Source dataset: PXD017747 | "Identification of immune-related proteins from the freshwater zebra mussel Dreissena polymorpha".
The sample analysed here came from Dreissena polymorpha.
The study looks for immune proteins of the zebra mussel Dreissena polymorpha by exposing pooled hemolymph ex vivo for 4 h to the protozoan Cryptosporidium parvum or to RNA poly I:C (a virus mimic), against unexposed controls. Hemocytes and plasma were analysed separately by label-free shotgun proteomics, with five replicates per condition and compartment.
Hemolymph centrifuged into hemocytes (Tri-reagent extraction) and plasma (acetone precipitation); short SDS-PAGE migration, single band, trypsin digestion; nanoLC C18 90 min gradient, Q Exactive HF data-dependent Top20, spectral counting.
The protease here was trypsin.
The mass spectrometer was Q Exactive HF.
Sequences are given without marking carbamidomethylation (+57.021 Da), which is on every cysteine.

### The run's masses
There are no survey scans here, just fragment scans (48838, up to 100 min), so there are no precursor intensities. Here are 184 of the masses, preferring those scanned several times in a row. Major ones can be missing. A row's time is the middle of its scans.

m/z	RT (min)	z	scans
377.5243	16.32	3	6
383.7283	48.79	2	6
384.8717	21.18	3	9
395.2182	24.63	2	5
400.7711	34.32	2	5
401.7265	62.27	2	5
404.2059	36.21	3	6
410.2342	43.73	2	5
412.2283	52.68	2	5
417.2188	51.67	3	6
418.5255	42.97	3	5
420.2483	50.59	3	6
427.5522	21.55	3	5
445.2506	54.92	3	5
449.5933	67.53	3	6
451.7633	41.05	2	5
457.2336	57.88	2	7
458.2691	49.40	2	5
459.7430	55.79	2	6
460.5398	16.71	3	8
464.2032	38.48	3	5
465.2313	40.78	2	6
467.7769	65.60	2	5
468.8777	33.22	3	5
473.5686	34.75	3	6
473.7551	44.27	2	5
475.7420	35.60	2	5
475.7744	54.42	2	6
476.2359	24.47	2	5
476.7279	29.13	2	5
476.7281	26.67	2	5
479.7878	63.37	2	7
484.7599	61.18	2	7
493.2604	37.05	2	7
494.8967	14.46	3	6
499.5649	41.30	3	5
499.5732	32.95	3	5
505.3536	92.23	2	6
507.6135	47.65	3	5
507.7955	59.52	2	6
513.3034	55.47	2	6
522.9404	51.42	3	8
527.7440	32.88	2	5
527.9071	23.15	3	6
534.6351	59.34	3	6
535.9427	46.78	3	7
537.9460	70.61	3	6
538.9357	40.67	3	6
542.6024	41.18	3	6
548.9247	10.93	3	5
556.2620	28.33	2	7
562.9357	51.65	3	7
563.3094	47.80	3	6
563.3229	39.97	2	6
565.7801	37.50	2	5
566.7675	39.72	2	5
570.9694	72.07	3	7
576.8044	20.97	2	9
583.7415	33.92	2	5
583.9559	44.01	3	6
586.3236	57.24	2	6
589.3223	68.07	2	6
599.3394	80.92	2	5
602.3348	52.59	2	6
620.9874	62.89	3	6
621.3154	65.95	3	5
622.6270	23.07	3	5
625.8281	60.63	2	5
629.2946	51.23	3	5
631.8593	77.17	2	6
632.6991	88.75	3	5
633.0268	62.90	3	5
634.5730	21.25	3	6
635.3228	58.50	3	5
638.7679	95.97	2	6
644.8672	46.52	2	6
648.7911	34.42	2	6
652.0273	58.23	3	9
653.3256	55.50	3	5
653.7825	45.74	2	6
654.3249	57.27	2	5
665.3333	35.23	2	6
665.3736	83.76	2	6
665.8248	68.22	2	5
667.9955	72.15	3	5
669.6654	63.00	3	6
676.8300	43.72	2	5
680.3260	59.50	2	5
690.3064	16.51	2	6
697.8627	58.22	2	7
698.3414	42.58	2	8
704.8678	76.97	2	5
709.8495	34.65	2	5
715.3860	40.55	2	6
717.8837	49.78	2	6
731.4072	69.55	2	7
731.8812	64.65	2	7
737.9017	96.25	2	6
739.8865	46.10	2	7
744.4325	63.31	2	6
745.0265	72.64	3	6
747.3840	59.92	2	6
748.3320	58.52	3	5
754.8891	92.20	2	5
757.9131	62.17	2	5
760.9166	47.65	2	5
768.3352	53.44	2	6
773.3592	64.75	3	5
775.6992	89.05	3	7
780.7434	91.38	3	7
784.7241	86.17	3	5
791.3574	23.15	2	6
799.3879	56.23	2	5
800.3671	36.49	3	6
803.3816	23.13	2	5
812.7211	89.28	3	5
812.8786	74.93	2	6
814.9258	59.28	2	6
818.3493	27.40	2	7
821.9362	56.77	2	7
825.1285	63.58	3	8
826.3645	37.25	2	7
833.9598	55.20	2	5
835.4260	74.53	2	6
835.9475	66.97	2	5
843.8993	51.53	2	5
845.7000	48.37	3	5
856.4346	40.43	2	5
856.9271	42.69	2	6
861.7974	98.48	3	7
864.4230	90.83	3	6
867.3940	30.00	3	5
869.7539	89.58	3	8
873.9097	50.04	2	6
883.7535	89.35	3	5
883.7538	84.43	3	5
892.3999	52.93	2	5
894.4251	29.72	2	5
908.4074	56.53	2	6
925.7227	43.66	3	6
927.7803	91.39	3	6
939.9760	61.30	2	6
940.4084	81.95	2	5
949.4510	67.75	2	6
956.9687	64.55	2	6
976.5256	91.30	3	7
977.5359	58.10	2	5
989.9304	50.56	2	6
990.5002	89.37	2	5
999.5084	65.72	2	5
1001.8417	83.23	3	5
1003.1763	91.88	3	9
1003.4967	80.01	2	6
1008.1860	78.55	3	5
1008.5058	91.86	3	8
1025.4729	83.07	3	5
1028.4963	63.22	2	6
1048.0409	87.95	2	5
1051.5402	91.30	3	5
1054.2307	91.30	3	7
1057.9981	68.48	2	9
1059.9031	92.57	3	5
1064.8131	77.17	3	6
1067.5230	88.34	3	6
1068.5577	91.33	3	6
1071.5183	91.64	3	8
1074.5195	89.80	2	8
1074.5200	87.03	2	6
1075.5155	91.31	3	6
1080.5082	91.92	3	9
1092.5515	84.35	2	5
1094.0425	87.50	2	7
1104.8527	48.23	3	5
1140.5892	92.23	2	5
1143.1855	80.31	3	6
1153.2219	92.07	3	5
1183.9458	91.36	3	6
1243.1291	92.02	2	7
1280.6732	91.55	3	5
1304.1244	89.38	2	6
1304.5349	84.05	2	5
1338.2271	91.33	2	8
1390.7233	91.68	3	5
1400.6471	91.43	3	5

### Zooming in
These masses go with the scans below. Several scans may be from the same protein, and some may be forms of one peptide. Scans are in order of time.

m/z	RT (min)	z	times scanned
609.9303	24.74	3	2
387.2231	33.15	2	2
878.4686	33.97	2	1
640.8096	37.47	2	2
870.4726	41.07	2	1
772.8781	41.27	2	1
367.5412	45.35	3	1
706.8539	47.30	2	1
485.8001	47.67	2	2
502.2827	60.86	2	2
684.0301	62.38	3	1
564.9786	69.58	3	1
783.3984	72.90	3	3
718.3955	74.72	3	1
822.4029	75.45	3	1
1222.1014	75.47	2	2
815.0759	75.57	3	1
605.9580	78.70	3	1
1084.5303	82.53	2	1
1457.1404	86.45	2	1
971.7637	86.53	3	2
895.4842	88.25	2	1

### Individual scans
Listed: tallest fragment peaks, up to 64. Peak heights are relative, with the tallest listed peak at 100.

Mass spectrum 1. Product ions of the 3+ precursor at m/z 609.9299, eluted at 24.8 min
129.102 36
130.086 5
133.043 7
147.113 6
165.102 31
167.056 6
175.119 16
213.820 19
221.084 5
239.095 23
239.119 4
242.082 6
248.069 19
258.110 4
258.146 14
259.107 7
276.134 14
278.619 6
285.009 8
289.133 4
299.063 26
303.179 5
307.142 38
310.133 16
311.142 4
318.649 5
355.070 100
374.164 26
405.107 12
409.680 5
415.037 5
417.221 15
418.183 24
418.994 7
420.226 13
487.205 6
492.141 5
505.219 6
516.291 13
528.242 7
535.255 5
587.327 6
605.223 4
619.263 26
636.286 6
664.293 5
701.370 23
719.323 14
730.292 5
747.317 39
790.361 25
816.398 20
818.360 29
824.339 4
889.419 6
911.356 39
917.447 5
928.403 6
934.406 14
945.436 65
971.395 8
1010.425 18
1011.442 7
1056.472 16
Best hit: RTCSNQAVSCEDLCK
Estimated confidence: very high
Protein: Uncharacterized protein (DPMN_105942, A0A9D4QJ72)
Peak assignments: 147.113 y1+; 307.142 y2+; 420.226 y3+; 535.255 y4+; 664.293 y5+; 911.356 y7+; 1010.425 y8+; 418.183 b3+; 505.219 b4+; 619.263 b5+; 310.133 b5++; 747.317 b6+; 374.164 b6++; 818.360 b7+; 409.680 b7++; 129.102 y1-H2O+; 130.086 y1-NH3+; 289.133 y2-H2O+; 487.205 b4-H2O+; 730.292 b6-NH3+; 719.323 a6+; 790.361 a7+; 258.146 internal AVS; 405.107 internal CED; 492.141 internal SCED; 133.043 imm(C(cam))
Probably mixed in: FQEDNAVNQR, charge 2, m/z 610.79; its peaks: 175.119 y1+; 276.134 b2+; 303.179 y2+; 417.221 y3+; 516.291 y4+; 587.327 y5+; 701.370 y6+; 816.398 y7+; 945.436 y8+

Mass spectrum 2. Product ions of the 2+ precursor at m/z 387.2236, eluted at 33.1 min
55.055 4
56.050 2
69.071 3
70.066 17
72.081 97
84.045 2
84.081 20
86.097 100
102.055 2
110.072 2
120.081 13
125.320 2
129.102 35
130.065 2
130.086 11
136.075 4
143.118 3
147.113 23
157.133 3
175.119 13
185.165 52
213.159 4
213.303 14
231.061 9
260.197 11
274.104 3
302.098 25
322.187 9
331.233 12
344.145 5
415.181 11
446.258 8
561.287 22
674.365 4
Best hit: VIDDALK
Estimated confidence: high
Protein: Hypoxia up-regulated protein 1 (DPMN_127647, A0A9D4GY04)
Peak assignments: 147.113 y1+; 260.197 y2+; 331.233 y3+; 446.258 y4+; 561.287 y5+; 674.365 y6+; 213.159 b2+; 129.102 y1-H2O+; 130.086 y1-NH3+; 185.165 a2+; 231.061 internal DD; 302.098 internal DDA; 344.145 internal IDD; 415.181 internal IDDA; 72.081 imm(V); 84.081 imm(K-NH3); 86.097 imm(L/I)

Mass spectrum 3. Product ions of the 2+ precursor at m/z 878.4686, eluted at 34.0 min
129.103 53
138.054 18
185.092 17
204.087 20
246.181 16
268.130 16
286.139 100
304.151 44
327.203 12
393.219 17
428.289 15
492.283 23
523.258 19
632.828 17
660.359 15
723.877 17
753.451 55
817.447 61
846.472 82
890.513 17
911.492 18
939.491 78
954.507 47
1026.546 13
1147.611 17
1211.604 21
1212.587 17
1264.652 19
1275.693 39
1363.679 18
Best hit: TTTIKDAAHPVEVM[Oxidation]VK
Estimated confidence: very high
Protein: Uncharacterized protein (DPMN_187043, A0A9D4I746)
Peak assignments: 246.181 y2+; 393.219 y3+; 492.283 y4+; 817.447 y7+; 954.507 y8+; 1211.604 y11+; 304.151 b3+; 660.359 b6+; 939.491 b9+; 1264.652 b12+; 632.828 b12++; 129.103 y1-H2O+; 428.289 y4-CH4SO+; 753.451 y7-CH4SO+; 890.513 y8-CH4SO+; 1147.611 y11-CH4SO+; 185.092 b2-H2O+; 286.139 b3-H2O+; 911.492 a9+; 846.472 precursor-CH4SO++

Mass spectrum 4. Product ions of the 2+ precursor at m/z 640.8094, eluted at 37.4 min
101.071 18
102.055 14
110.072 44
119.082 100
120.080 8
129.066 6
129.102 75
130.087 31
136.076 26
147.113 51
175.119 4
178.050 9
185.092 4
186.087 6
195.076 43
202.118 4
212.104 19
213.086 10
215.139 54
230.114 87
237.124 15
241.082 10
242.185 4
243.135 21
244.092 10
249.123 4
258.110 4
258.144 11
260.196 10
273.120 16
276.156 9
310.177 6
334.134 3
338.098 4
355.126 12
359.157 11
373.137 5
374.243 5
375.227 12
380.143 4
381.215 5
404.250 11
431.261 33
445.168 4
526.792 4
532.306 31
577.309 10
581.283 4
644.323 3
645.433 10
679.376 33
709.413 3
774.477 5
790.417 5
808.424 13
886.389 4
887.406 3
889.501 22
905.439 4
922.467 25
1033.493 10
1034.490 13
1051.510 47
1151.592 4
Best hit: TQENEFTGNIK
Estimated confidence: very high
Protein: Alpha-2-macroglobulin bait region domain-containing protein (DPMN_036569, A0A9D4MBR8)
Peak assignments: 147.113 y1+; 260.196 y2+; 374.243 y3+; 431.261 y4+; 532.306 y5+; 679.376 y6+; 808.424 y7+; 922.467 y8+; 1051.510 y9+; 230.114 b2+; 359.157 b3+; 129.102 y1-H2O+; 130.087 y1-NH3+; 242.185 y2-H2O+; 258.144 y5-NH3++; 790.417 y7-H2O+; 905.439 y8-NH3+; 1033.493 y9-H2O+; 1034.490 y9-NH3+; 581.283 y10-H2O++; 212.104 b2-H2O+; 213.086 b2-NH3+; 202.118 a2+; 244.092 internal EN; 249.123 internal FT; 258.110 internal QE; 273.120 internal TGN; 355.126 internal ENE-H2O; 373.137 internal ENE; 101.071 imm(Q); 102.055 imm(E); 120.080 imm(F)
Probably mixed in: GATYDEIKSAVK, charge 2, m/z 641.34; its peaks: 129.066 b2+; 404.250 y4+; 645.433 y6+; 774.477 y7+; 889.501 y8+

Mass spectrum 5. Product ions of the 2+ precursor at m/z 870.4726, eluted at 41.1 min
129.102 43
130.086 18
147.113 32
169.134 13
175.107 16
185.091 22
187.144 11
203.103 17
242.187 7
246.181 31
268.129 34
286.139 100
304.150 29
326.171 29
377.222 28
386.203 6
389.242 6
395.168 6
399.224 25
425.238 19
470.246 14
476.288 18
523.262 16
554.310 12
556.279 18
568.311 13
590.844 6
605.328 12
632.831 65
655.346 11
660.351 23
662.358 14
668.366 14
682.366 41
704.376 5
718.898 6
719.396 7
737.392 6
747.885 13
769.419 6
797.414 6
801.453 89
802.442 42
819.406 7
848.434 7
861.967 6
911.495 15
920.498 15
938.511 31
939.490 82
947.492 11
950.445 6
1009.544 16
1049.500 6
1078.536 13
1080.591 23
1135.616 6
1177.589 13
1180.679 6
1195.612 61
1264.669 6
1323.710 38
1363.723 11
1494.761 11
Relative to scan 3, the neutral mass is about 15.99 Da lighter. The peaks in common include that scan's b3+, b6+, b9+, b12++ and y2+. Moved by the same mass: scan 3's y3+ to 377.222, y4+ to 476.288, y7+ to 801.453, y8+ to 938.511, y11+ to 1195.612.
Best hit: TTTIKDAAHPVEVMVK
Estimated confidence: very high
Protein: Uncharacterized protein (DPMN_187043, A0A9D4I746)
Peak assignments: 147.113 y1+; 246.181 y2+; 377.222 y3+; 476.288 y4+; 605.328 y5+; 801.453 y7+; 938.511 y8+; 1009.544 y9+; 1080.591 y10+; 1195.612 y11+; 1323.710 y12+; 662.358 y12++; 718.898 y13++; 769.419 y14++; 203.103 b2+; 304.150 b3+; 660.351 b6+; 939.490 b9+; 470.246 b9++; 1135.616 b11+; 568.311 b11++; 632.831 b12++; 1363.723 b13+; 682.366 b13++; 1494.761 b14+; 747.885 b14++; 797.414 b15++; 129.102 y1-H2O+; 130.086 y1-NH3+; 920.498 y8-H2O+; 185.091 b2-H2O+; 286.139 b3-H2O+; 399.224 b4-H2O+; 175.107 a2+; 911.495 a9+; 861.967 precursor-NH3++; 242.187 internal IK; 326.171 internal PVE; 386.203 internal KDAA; 395.168 internal DAAH; 425.238 internal PVEV; 556.279 internal PVEVM; 655.346 internal PVEVMV; 719.396 y13++ isotope

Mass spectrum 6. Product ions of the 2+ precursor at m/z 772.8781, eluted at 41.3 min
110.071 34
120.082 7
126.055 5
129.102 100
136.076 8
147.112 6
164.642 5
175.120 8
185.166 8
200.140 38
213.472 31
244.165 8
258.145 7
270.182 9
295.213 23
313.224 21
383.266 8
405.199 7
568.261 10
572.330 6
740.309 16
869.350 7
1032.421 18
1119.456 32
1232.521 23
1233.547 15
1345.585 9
Best hit: AKLLSYEGDYEEK
Estimated confidence: very high
Protein: Alpha-2-macroglobulin bait region domain-containing protein (DPMN_036569, A0A9D4MBR8)
Peak assignments: 147.112 y1+; 405.199 y3+; 568.261 y4+; 740.309 y6+; 869.350 y7+; 1032.421 y8+; 1119.456 y9+; 1232.521 y10+; 200.140 b2+; 313.224 b3+; 129.102 y1-H2O+; 258.145 y2-H2O+; 295.213 b3-H2O+; 136.076 imm(Y)

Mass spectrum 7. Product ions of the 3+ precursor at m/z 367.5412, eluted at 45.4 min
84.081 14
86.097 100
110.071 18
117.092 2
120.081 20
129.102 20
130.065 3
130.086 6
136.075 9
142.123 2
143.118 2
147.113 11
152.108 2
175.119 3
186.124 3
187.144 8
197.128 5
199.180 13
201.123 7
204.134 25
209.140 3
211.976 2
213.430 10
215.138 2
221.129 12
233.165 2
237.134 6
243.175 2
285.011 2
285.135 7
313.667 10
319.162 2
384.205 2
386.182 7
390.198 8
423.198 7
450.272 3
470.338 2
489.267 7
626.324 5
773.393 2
Best hit: ILTFHVADGK
Estimated confidence: high
Protein: FAS1 domain-containing protein (DPMN_120420, A0A9D4GN94)
Peak assignments: 147.113 y1+; 204.134 y2+; 319.162 y3+; 390.198 y4+; 489.267 y5+; 626.324 y6+; 313.667 y6++; 773.393 y7+; 129.102 y1-H2O+; 130.086 y1-NH3+; 186.124 y2-H2O+; 199.180 a2+; 187.144 internal LT-CO; 197.128 internal LT-H2O; 209.140 internal HV-CO; 215.138 internal LT; 237.134 internal HV; 285.135 internal FH; 384.205 internal FHV; 386.182 internal TFH; 423.198 internal HVAD; 84.081 imm(K-NH3); 86.097 imm(L/I); 110.071 imm(H); 120.081 imm(F)

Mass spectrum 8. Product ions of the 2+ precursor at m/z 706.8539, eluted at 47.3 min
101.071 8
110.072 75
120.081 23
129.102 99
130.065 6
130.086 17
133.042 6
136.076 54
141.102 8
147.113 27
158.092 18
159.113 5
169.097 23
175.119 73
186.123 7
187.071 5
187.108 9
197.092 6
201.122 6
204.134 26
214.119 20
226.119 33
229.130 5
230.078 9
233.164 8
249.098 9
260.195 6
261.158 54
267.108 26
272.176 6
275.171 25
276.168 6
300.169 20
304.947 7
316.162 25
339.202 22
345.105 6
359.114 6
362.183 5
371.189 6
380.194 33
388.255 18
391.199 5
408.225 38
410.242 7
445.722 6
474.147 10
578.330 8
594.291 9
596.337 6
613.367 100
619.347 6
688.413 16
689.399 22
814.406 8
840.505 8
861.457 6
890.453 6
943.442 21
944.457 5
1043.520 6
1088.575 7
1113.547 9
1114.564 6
Best hit: VNDDENIPQLAGK
Estimated confidence: very high
Protein: FAS1 domain-containing protein (DPMN_120420, A0A9D4GN94)
Peak assignments: 147.113 y1+; 204.134 y2+; 275.171 y3+; 388.255 y4+; 613.367 y6+; 214.119 b2+; 129.102 y1-H2O+; 130.086 y1-NH3+; 187.108 y2-NH3+; 596.337 y6-NH3+; 197.092 b2-NH3+; 186.123 a2+; 339.202 internal IPQ; 345.105 internal NDD; 410.242 internal PQLA; 474.147 internal NDDE; 101.071 imm(Q)

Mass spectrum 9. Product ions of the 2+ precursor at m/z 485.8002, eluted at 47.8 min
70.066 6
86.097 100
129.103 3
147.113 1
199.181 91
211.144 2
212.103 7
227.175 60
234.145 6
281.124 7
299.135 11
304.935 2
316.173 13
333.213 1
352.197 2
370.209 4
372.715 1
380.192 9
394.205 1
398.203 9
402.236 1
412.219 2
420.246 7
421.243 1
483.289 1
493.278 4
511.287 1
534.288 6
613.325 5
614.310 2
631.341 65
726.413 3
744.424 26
Best hit: LIIPNSVSK
Estimated confidence: very high
Protein: Alpha-2-macroglobulin bait region domain-containing protein (DPMN_036569, A0A9D4MBR8)
Peak assignments: 147.113 y1+; 234.145 y2+; 333.213 y3+; 420.246 y4+; 534.288 y5+; 631.341 y6+; 316.173 y6++; 744.424 y7+; 372.715 y7++; 227.175 b2+; 129.103 y1-H2O+; 402.236 y4-H2O+; 613.325 y6-H2O+; 614.310 y6-NH3+; 726.413 y7-H2O+; 199.181 a2+; 211.144 internal IP; 212.103 internal PN; 281.124 internal PNS-H2O; 299.135 internal PNS; 398.203 internal PNSV; 412.219 internal IPNS; 70.066 imm(P); 86.097 imm(L/I)

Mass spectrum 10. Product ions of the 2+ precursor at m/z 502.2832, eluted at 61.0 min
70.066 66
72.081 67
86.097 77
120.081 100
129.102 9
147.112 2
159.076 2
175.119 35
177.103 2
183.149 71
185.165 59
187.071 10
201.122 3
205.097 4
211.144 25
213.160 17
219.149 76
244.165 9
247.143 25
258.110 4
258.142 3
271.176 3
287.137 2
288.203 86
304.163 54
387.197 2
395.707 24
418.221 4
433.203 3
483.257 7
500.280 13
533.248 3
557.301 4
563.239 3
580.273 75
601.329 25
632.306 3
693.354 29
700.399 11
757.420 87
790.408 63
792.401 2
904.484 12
Best hit: VFGVTPDLR
Estimated confidence: very high
Protein: Alpha-2-macroglobulin bait region domain-containing protein (DPMN_036569, A0A9D4MBR8)
Peak assignments: 175.119 y1+; 288.203 y2+; 500.280 y4+; 700.399 y6+; 757.420 y7+; 904.484 y8+; 247.143 b2+; 304.163 b3+; 601.329 b6+; 271.176 y2-NH3+; 483.257 y4-NH3+; 219.149 a2+; 177.103 internal FG-CO; 201.122 internal VT; 205.097 internal FG; 258.142 internal GVT; 70.066 imm(P); 72.081 imm(V); 86.097 imm(L/I); 120.081 imm(F)

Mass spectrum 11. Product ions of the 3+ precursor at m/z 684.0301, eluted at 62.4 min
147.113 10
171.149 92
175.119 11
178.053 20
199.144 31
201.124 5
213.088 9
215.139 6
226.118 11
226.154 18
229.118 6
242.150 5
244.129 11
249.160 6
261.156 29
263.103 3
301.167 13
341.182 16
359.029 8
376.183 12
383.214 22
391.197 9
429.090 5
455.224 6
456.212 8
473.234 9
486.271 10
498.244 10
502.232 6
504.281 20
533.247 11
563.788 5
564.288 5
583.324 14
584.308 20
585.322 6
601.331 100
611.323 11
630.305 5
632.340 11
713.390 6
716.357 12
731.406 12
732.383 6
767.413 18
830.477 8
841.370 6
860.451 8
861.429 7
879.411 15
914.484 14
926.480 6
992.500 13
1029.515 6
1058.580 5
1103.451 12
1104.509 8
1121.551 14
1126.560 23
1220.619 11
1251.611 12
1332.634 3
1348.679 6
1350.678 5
Best hit: VVFDKLQVELYDPKDNK
Estimated confidence: high
Protein: Alpha-2-macroglobulin bait region domain-containing protein (DPMN_036569, A0A9D4MBR8)
Peak assignments: 147.113 y1+; 261.156 y2+; 376.183 y3+; 504.281 y4+; 601.331 y5+; 301.167 y5++; 716.357 y6+; 879.411 y7+; 992.500 y8+; 1121.551 y9+; 1220.619 y10+; 1348.679 y11+; 926.480 y15++; 199.144 b2+; 830.477 b7+; 1058.580 b9+; 244.129 y2-NH3+; 486.271 y4-H2O+; 583.324 y5-H2O+; 584.308 y5-NH3+; 1104.509 y9-NH3+; 171.149 a2+; 201.124 internal VE-CO; 213.088 internal DP; 226.154 internal PK; 229.118 internal VE; 242.150 internal LQ; 263.103 internal FD; 341.182 internal DPK; 391.197 internal FDK; 455.224 internal PKDN; 456.212 internal DPKD

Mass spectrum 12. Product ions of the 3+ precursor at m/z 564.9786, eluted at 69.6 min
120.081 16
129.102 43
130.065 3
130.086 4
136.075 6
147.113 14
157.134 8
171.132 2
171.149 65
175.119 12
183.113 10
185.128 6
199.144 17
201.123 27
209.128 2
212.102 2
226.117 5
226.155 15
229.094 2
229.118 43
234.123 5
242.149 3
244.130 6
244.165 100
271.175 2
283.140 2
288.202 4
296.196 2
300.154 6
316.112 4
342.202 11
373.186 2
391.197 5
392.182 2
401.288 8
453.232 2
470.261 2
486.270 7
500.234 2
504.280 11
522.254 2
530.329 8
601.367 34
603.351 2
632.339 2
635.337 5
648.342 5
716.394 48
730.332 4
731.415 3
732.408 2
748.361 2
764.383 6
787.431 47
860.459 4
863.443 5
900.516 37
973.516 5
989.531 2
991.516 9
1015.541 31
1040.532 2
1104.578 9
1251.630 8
Relative to scan 11, the neutral mass is about 357.15 Da lighter. Shared peaks include that scan's b2+ and y1+. Moved by the same mass: that scan's y7+ to 522.254 (y4+ here), y8+ to 635.337 (y5+ here), y9+ to 764.383 (y6+ here), y11+ to 991.516 (y8+ here).
Best hit: VVFDKLQVELYDPK
Estimated confidence: very high
Protein: Alpha-2-macroglobulin bait region domain-containing protein (DPMN_036569, A0A9D4MBR8)
Peak assignments: 147.113 y1+; 244.165 y2+; 522.254 y4+; 635.337 y5+; 764.383 y6+; 863.443 y7+; 991.516 y8+; 1104.578 y9+; 199.144 b2+; 129.102 y1-H2O+; 130.086 y1-NH3+; 226.155 y2-H2O+; 171.149 a2+; 201.123 internal VE-CO; 229.118 internal VE; 242.149 internal LQ; 244.130 internal DK; 342.202 internal VEL; 391.197 internal FDK; 392.182 internal LYD; 470.261 internal LQVE; 504.280 internal FDKL; 120.081 imm(F); 136.075 imm(Y)

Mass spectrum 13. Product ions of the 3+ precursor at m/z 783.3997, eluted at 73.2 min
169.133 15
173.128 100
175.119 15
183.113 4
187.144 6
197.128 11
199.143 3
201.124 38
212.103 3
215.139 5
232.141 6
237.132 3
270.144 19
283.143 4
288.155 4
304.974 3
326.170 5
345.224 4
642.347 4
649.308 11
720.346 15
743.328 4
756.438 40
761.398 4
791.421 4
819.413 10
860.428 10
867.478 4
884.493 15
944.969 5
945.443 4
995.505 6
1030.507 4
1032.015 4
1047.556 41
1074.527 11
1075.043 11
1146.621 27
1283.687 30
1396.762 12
Best hit: SLSATCFNALHVYQPTNVLGR
Estimated confidence: very high
Protein: Uncharacterized protein (DPMN_105942, A0A9D4QJ72)
Peak assignments: 175.119 y1+; 232.141 y2+; 345.224 y3+; 756.438 y7+; 884.493 y8+; 1047.556 y9+; 1146.621 y10+; 1283.687 y11+; 642.347 y11++; 1396.762 y12+; 791.421 y14++; 944.969 y16++; 995.505 y17++; 1074.527 y19++; 201.124 b2+; 288.155 b3+; 867.478 y8-NH3+; 183.113 b2-H2O+; 270.144 b3-H2O+; 173.128 a2+; 237.132 internal HV

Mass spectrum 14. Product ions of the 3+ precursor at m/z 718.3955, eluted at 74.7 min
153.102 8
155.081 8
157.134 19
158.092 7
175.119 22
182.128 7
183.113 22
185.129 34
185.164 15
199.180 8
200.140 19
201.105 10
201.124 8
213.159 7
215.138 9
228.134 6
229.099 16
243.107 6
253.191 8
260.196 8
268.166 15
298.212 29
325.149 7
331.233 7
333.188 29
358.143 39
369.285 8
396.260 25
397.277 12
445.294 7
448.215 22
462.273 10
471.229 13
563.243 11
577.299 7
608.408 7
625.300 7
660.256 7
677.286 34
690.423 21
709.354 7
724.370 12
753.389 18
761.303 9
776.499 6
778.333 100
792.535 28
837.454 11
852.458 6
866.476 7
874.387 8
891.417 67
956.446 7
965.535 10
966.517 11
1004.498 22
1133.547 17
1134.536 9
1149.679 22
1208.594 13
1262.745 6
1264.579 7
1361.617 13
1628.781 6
Best hit: IALVKPGIPMEIITNDDSAR
Estimated confidence: very high
Protein: Hypoxia up-regulated protein 1 (DPMN_127647, A0A9D4GY04)
Peak assignments: 175.119 y1+; 333.188 y3+; 448.215 y4+; 563.243 y5+; 677.286 y6+; 778.333 y7+; 891.417 y8+; 1004.498 y9+; 1133.547 y10+; 1264.579 y11+; 1628.781 y15+; 185.129 b2+; 298.212 b3+; 397.277 b4+; 792.535 b8+; 445.294 b9++; 1149.679 b11+; 1262.745 b12+; 158.092 y1-NH3+; 660.256 y6-NH3+; 761.303 y7-NH3+; 874.387 y8-NH3+; 157.134 a2+; 369.285 a4+; 155.081 internal PG; 185.164 internal LV-CO; 201.105 internal PM-CO; 213.159 internal LV; 215.138 internal IT; 229.099 internal PM; 268.166 internal PGI; 358.143 internal PME; 396.260 internal KPGI; 471.229 internal IPME; 625.300 internal PGIPME
Probably mixed in: QVNQELFDMALK, charge 2, m/z 718.37; its peaks: 228.134 b2+; 260.196 y2+; 331.233 y3+; 462.273 y4+; 577.299 y5+; 724.370 y6+; 837.454 y7+; 1208.594 y10+

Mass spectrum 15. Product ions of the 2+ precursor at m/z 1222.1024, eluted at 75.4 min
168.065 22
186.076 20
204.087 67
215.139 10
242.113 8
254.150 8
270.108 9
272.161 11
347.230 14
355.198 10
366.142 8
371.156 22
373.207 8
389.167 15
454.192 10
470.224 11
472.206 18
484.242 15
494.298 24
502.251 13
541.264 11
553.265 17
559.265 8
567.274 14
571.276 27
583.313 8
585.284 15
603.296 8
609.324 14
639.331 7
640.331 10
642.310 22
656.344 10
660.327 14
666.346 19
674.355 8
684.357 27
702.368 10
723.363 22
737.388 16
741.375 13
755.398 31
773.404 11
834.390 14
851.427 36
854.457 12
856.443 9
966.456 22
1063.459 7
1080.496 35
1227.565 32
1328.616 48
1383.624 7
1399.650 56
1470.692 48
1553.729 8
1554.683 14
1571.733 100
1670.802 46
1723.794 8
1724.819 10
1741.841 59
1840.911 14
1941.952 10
Best hit: LTGTETVAVTAATFNDQNDFTVK
Estimated confidence: very high
Protein: Alpha-2-macroglobulin bait region domain-containing protein (DPMN_036569, A0A9D4MBR8)
Peak assignments: 347.230 y3+; 494.298 y4+; 609.324 y5+; 723.363 y6+; 851.427 y7+; 966.456 y8+; 1080.496 y9+; 1227.565 y10+; 1328.616 y11+; 1399.650 y12+; 1470.692 y13+; 1571.733 y14+; 1670.802 y15+; 1741.841 y16+; 1840.911 y17+; 1941.952 y18+; 215.139 b2+; 272.161 b3+; 373.207 b4+; 502.251 b5+; 603.296 b6+; 702.368 b7+; 773.404 b8+; 1553.729 y14-H2O+; 1724.819 y16-NH3+; 254.150 b3-H2O+; 355.198 b4-H2O+; 484.242 b5-H2O+; 585.284 b6-H2O+; 684.357 b7-H2O+; 755.398 b8-H2O+; 854.457 b9-H2O+; 389.167 internal TGTE

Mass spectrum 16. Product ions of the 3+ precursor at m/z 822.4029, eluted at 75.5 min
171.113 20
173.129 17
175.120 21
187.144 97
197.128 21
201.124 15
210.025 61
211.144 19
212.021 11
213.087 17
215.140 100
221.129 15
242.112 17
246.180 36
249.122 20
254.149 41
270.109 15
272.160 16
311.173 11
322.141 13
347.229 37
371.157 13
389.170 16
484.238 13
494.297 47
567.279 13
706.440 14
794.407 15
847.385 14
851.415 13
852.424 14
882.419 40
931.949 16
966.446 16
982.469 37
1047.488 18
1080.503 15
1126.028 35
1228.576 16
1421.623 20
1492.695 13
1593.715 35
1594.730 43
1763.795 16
Best hit: unidentified

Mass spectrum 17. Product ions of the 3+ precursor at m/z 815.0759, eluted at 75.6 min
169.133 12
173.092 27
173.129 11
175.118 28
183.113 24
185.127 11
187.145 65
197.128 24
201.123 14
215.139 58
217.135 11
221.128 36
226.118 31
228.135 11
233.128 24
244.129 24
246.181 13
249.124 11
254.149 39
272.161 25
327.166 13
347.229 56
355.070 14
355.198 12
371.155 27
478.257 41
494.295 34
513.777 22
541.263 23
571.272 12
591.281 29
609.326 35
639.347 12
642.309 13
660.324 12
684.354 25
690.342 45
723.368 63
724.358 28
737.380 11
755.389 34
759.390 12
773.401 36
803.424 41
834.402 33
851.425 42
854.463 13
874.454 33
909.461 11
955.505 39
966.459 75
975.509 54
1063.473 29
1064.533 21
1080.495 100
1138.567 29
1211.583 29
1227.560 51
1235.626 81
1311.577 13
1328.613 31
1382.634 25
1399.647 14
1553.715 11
Same neutral mass as scan 15, at another charge and at about the same time. Shared peaks include scan 15's y5+, y6+, y7+, y8+, y9+, y10+, y11+ and y12+.
Best hit: LTGTETVAVTAATFNDQNDFTVK
Estimated confidence: high
Protein: Alpha-2-macroglobulin bait region domain-containing protein (DPMN_036569, A0A9D4MBR8)
Peak assignments: 246.181 y2+; 347.229 y3+; 494.295 y4+; 609.326 y5+; 723.368 y6+; 851.425 y7+; 966.459 y8+; 1080.495 y9+; 1227.560 y10+; 1328.613 y11+; 1399.647 y12+; 215.139 b2+; 272.161 b3+; 773.401 b8+; 834.402 y7-NH3+; 1063.473 y9-NH3+; 1311.577 y11-NH3+; 1382.634 y12-NH3+; 1553.715 y14-H2O+; 197.128 b2-H2O+; 254.149 b3-H2O+; 355.198 b4-H2O+; 684.354 b7-H2O+; 755.389 b8-H2O+; 854.463 b9-H2O+; 955.505 b10-H2O+; 187.145 a2+; 173.092 internal TA; 173.129 internal TV-CO; 183.113 internal TV-H2O; 201.123 internal TV; 221.128 internal TF-CO; 226.118 internal TAA-H2O; 244.129 internal TAA; 249.124 internal TF

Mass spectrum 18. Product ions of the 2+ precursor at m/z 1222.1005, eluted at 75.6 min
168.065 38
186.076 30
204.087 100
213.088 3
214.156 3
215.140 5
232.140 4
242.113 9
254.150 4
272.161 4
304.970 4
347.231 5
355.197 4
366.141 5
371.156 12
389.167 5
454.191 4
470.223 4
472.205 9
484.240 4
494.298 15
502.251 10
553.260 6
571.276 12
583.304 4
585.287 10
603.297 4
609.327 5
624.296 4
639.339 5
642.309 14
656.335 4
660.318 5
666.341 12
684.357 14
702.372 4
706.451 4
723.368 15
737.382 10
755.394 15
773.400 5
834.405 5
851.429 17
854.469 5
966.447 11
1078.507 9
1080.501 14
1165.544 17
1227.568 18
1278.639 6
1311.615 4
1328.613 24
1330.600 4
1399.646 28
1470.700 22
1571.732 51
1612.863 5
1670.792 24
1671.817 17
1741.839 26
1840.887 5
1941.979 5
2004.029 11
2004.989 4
The same precursor as scan 15 and at about the same time. The peaks in common include scan 15's y11+, y12+, y13+, y14+, y15+, y16+, y17+ and y18+.
Best hit: LTGTETVAVTAATFNDQNDFTVK
Estimated confidence: very high
Protein: Alpha-2-macroglobulin bait region domain-containing protein (DPMN_036569, A0A9D4MBR8)
Peak assignments: 347.231 y3+; 494.298 y4+; 609.327 y5+; 723.368 y6+; 851.429 y7+; 966.447 y8+; 1080.501 y9+; 1227.568 y10+; 1328.613 y11+; 1399.646 y12+; 1470.700 y13+; 1571.732 y14+; 1670.792 y15+; 1741.839 y16+; 1840.887 y17+; 1941.979 y18+; 1165.544 y22++; 215.140 b2+; 272.161 b3+; 502.251 b5+; 603.297 b6+; 702.372 b7+; 773.400 b8+; 834.405 y7-NH3+; 254.150 b3-H2O+; 355.197 b4-H2O+; 484.240 b5-H2O+; 585.287 b6-H2O+; 684.357 b7-H2O+; 755.394 b8-H2O+; 854.469 b9-H2O+; 389.167 internal TGTE

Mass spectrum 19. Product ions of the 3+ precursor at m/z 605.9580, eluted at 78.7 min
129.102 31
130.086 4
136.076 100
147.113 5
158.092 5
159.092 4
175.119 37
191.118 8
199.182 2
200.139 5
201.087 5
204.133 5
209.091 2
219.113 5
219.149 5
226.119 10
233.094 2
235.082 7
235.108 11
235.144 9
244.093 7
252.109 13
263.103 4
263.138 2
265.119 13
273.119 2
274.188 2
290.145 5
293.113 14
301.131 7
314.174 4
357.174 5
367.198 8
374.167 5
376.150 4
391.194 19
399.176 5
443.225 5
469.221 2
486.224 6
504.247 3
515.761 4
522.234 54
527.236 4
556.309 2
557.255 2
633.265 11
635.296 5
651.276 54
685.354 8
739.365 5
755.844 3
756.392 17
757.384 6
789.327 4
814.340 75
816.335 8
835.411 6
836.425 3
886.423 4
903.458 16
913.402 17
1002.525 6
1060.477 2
Best hit: AKNELEAFVYEMTDR
Estimated confidence: very high
Protein: Hypoxia up-regulated protein 1 (DPMN_127647, A0A9D4GY04)
Peak assignments: 175.119 y1+; 290.145 y2+; 391.194 y3+; 522.234 y4+; 651.276 y5+; 814.340 y6+; 913.402 y7+; 1060.477 y8+; 200.139 b2+; 443.225 b4+; 556.309 b5+; 685.354 b6+; 756.392 b7+; 903.458 b8+; 1002.525 b9+; 158.092 y1-NH3+; 273.119 y2-NH3+; 374.167 y3-NH3+; 633.265 y5-H2O+; 557.255 y9-H2O++; 739.365 b7-NH3+; 886.423 b8-NH3+; 191.118 internal AF-CO; 201.087 internal EA; 219.113 internal AF; 233.094 internal MT; 235.144 internal VY-CO; 244.093 internal NE; 263.138 internal VY; 265.119 internal YE-CO; 293.113 internal YE; 314.174 internal LEA; 357.174 internal NEL; 136.076 imm(Y)

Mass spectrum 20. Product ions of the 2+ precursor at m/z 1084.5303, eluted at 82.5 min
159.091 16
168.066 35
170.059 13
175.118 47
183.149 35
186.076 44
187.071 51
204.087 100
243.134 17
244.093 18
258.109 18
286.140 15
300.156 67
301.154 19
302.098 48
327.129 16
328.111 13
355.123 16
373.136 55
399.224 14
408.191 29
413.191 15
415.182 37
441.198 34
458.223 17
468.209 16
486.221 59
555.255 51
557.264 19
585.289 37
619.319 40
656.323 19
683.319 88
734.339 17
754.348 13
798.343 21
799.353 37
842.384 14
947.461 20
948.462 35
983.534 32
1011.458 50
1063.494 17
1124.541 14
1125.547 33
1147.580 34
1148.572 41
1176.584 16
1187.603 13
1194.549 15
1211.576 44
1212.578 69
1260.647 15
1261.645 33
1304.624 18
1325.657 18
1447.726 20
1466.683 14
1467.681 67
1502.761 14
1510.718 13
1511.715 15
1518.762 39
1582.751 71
Best hit: ADGELVADALSINVDGAFM[Oxidation]NK as its M+2 isotope
Estimated confidence: very high
Protein: Alpha-2-macroglobulin bait region domain-containing protein (DPMN_036569, A0A9D4MBR8)
Peak assignments: 408.191 y3+; 555.255 y4+; 683.319 y6+; 798.343 y7+; 1011.458 y9+; 1124.541 y10+; 1211.576 y11+; 1510.718 y14+; 187.071 b2+; 244.093 b3+; 373.136 b4+; 486.221 b5+; 585.289 b6+; 656.323 b7+; 842.384 b9+; 619.319 y6-CH4SO+; 947.461 y9-CH4SO+; 1147.580 y11-CH4SO+; 1194.549 y11-NH3+; 355.123 b4-H2O+; 468.209 b5-H2O+; 458.223 a5+; 258.109 internal ADA; 286.140 internal VAD; 300.156 internal GEL; 302.098 internal DGE; 399.224 internal GELV; 415.182 internal DGEL; 799.353 y7+ isotope; 948.462 y9-CH4SO+ isotope; 1125.547 y10+ isotope; 1212.578 y11+ isotope; 1511.715 y14+ isotope

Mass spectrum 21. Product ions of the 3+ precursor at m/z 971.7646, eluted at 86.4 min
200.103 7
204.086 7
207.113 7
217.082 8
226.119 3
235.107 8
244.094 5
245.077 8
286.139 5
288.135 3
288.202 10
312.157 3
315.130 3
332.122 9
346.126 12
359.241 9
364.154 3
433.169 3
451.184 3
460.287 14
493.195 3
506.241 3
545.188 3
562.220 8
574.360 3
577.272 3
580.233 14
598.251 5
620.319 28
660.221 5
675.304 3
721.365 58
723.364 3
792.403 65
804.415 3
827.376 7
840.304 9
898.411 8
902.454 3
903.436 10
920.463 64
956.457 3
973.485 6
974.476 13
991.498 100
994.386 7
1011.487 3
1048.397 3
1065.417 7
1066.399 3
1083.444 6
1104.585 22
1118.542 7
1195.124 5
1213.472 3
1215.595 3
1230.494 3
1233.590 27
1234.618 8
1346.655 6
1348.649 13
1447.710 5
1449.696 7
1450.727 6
Best hit: SSSADDNYATAFSFTDEIAQATCTAIR
Estimated confidence: very high
Protein: Uncharacterized protein (DPMN_105942, A0A9D4QJ72)
Peak assignments: 288.202 y2+; 359.241 y3+; 460.287 y4+; 620.319 y5+; 721.365 y6+; 792.403 y7+; 920.463 y8+; 991.498 y9+; 1104.585 y10+; 1348.649 y12+; 1449.696 y13+; 840.304 b8+; 1230.494 b12+; 902.454 y8-H2O+; 903.436 y8-NH3+; 973.485 y9-H2O+; 974.476 y9-NH3+; 244.094 b3-H2O+; 315.130 b4-H2O+; 545.188 b6-H2O+; 660.221 b7-NH3+; 994.386 b10-H2O+; 1065.417 b11-H2O+; 1066.399 b11-NH3+; 1213.472 b12-NH3+; 200.103 internal AQ; 207.113 internal YA-CO; 217.082 internal TD; 235.107 internal YA; 245.077 internal DE; 346.126 internal TDE; 451.184 internal SFTD; 493.195 internal FTDE
Probably mixed in: DGILNDDIYCPPETSVLLASYACQAK, charge 3, m/z 971.79; its peaks: 286.139 b3+; 506.241 y4+; 577.272 y5+; 827.376 y7+; 898.411 y8+; 1011.487 y9+

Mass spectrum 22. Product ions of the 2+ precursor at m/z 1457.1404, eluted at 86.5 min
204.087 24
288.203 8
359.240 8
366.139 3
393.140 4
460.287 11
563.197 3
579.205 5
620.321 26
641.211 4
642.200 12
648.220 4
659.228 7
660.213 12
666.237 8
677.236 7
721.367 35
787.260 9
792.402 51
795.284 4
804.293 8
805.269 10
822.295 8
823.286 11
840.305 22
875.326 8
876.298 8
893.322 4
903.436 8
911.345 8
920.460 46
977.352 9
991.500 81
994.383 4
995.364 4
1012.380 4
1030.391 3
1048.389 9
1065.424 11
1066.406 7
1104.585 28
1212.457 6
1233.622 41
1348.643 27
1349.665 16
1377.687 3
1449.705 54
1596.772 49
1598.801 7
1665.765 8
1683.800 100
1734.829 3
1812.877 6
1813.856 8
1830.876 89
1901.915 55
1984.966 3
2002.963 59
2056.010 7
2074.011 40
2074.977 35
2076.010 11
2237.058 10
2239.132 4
The same neutral mass as scan 21, in a different charge state and at about the same time. The peaks in common include that scan's y5+, y6+, y7+, y8+, y9+, y10+, y12+ and y13+.
Best hit: SSSADDNYATAFSFTDEIAQATCTAIR
Estimated confidence: very high
Protein: Uncharacterized protein (DPMN_105942, A0A9D4QJ72)
Peak assignments: 288.203 y2+; 359.240 y3+; 460.287 y4+; 620.321 y5+; 721.367 y6+; 792.402 y7+; 920.460 y8+; 991.500 y9+; 1104.585 y10+; 1233.622 y11+; 1348.643 y12+; 1449.705 y13+; 1596.772 y14+; 1683.800 y15+; 1830.876 y16+; 1901.915 y17+; 2002.963 y18+; 2074.011 y19+; 2237.058 y20+; 563.197 b6+; 677.236 b7+; 840.305 b8+; 911.345 b9+; 1012.380 b10+; 903.436 y8-NH3+; 1665.765 y15-H2O+; 1812.877 y16-H2O+; 1813.856 y16-NH3+; 1984.966 y18-H2O+; 2056.010 y19-H2O+; 659.228 b7-H2O+; 660.213 b7-NH3+; 822.295 b8-H2O+; 823.286 b8-NH3+; 893.322 b9-H2O+; 994.383 b10-H2O+; 995.364 b10-NH3+; 1065.424 b11-H2O+; 1066.406 b11-NH3+; 393.140 internal DNY

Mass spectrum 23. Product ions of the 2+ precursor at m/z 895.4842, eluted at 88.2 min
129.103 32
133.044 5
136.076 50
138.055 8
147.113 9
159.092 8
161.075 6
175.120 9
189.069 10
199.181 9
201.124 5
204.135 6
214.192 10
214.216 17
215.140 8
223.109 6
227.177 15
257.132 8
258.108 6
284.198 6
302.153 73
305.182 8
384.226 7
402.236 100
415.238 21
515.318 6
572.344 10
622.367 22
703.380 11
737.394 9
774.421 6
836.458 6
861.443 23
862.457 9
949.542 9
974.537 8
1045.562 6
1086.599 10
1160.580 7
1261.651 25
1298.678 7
Best hit: GMILITDAISAMGLPTGK as its M+1 isotope
Estimated confidence: very high
Protein: N-acetylglucosamine-6-phosphate deacetylase (DPMN_116728, A0A9D4KNJ3)
Peak assignments: 147.113 y1+; 204.135 y2+; 305.182 y3+; 402.236 y4+; 515.318 y5+; 572.344 y6+; 703.380 y7+; 774.421 y8+; 861.443 y9+; 974.537 y10+; 1045.562 y11+; 1160.580 y12+; 1261.651 y13+; 189.069 b2+; 302.153 b3+; 415.238 b4+; 1086.599 b11+; 129.103 y1-H2O+; 384.226 y4-H2O+; 161.075 a2+; 199.181 internal IL-CO; 201.124 internal IS; 215.140 internal IT; 227.177 internal IL

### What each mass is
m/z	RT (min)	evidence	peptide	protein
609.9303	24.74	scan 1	RTCSNQAVSCEDLCK	Uncharacterized protein (A0A9D4QJ72)
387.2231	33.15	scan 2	VIDDALK	Hypoxia up-regulated protein 1 (A0A9D4GY04)
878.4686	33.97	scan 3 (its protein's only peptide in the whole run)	TTTIKDAAHPVEVM[Oxidation]VK	Uncharacterized protein (A0A9D4I746) (rests on one peptide)
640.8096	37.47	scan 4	TQENEFTGNIK	Alpha-2-macroglobulin bait region domain-containing protein (A0A9D4MBR8)
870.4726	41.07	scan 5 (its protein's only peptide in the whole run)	TTTIKDAAHPVEVMVK	Uncharacterized protein (A0A9D4I746) (rests on one peptide)
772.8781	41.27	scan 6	AKLLSYEGDYEEK	Alpha-2-macroglobulin bait region domain-containing protein (A0A9D4MBR8)
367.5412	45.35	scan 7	ILTFHVADGK	FAS1 domain-containing protein (A0A9D4GN94)
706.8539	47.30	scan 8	VNDDENIPQLAGK	FAS1 domain-containing protein (A0A9D4GN94)
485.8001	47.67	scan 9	LIIPNSVSK	Alpha-2-macroglobulin bait region domain-containing protein (A0A9D4MBR8)
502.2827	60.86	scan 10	VFGVTPDLR	Alpha-2-macroglobulin bait region domain-containing protein (A0A9D4MBR8)
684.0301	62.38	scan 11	VVFDKLQVELYDPKDNK	Alpha-2-macroglobulin bait region domain-containing protein (A0A9D4MBR8)
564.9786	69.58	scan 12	VVFDKLQVELYDPK	Alpha-2-macroglobulin bait region domain-containing protein (A0A9D4MBR8)
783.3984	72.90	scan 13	SLSATCFNALHVYQPTNVLGR	Uncharacterized protein (A0A9D4QJ72)
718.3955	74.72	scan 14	IALVKPGIPMEIITNDDSAR	Hypoxia up-regulated protein 1 (A0A9D4GY04)
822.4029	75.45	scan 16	unassigned	-
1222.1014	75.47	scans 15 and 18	LTGTETVAVTAATFNDQNDFTVK	Alpha-2-macroglobulin bait region domain-containing protein (A0A9D4MBR8)
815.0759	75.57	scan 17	LTGTETVAVTAATFNDQNDFTVK	Alpha-2-macroglobulin bait region domain-containing protein (A0A9D4MBR8)
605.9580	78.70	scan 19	AKNELEAFVYEMTDR	Hypoxia up-regulated protein 1 (A0A9D4GY04)
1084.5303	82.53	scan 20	ADGELVADALSINVDGAFM[Oxidation]NK as its M+2 isotope	Alpha-2-macroglobulin bait region domain-containing protein (A0A9D4MBR8)
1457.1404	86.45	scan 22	SSSADDNYATAFSFTDEIAQATCTAIR	Uncharacterized protein (A0A9D4QJ72)
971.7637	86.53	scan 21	SSSADDNYATAFSFTDEIAQATCTAIR	Uncharacterized protein (A0A9D4QJ72)
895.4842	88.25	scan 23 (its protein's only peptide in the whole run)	GMILITDAISAMGLPTGK as its M+1 isotope	N-acetylglucosamine-6-phosphate deacetylase (A0A9D4KNJ3) (rests on one peptide)

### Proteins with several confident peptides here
- Scans 1, 13, 21 and 22: 3 peptides of Uncharacterized protein (DPMN_105942, A0A9D4QJ72). These scans cover residues 222-248 and 259-294 of its 328 residues.
- Scans 2, 14 and 19: 3 peptides of Hypoxia up-regulated protein 1 (DPMN_127647, A0A9D4GY04). These scans cover residues 38-57, 354-360 and 734-748 of its 1013 residues.
- Scans 4, 6, 9, 10, 11, 12, 15, 17, 18 and 20: 8 peptides of Alpha-2-macroglobulin bait region domain-containing protein (DPMN_036569, A0A9D4MBR8). These scans cover residues 62-93, 142-167, 204-216, 240-250 and 556-576 of its 619 residues.
- Scans 7 and 8: 2 peptides of FAS1 domain-containing protein (DPMN_120420, A0A9D4GN94). These scans cover residues 41-53 and 109-118 of its 345 residues.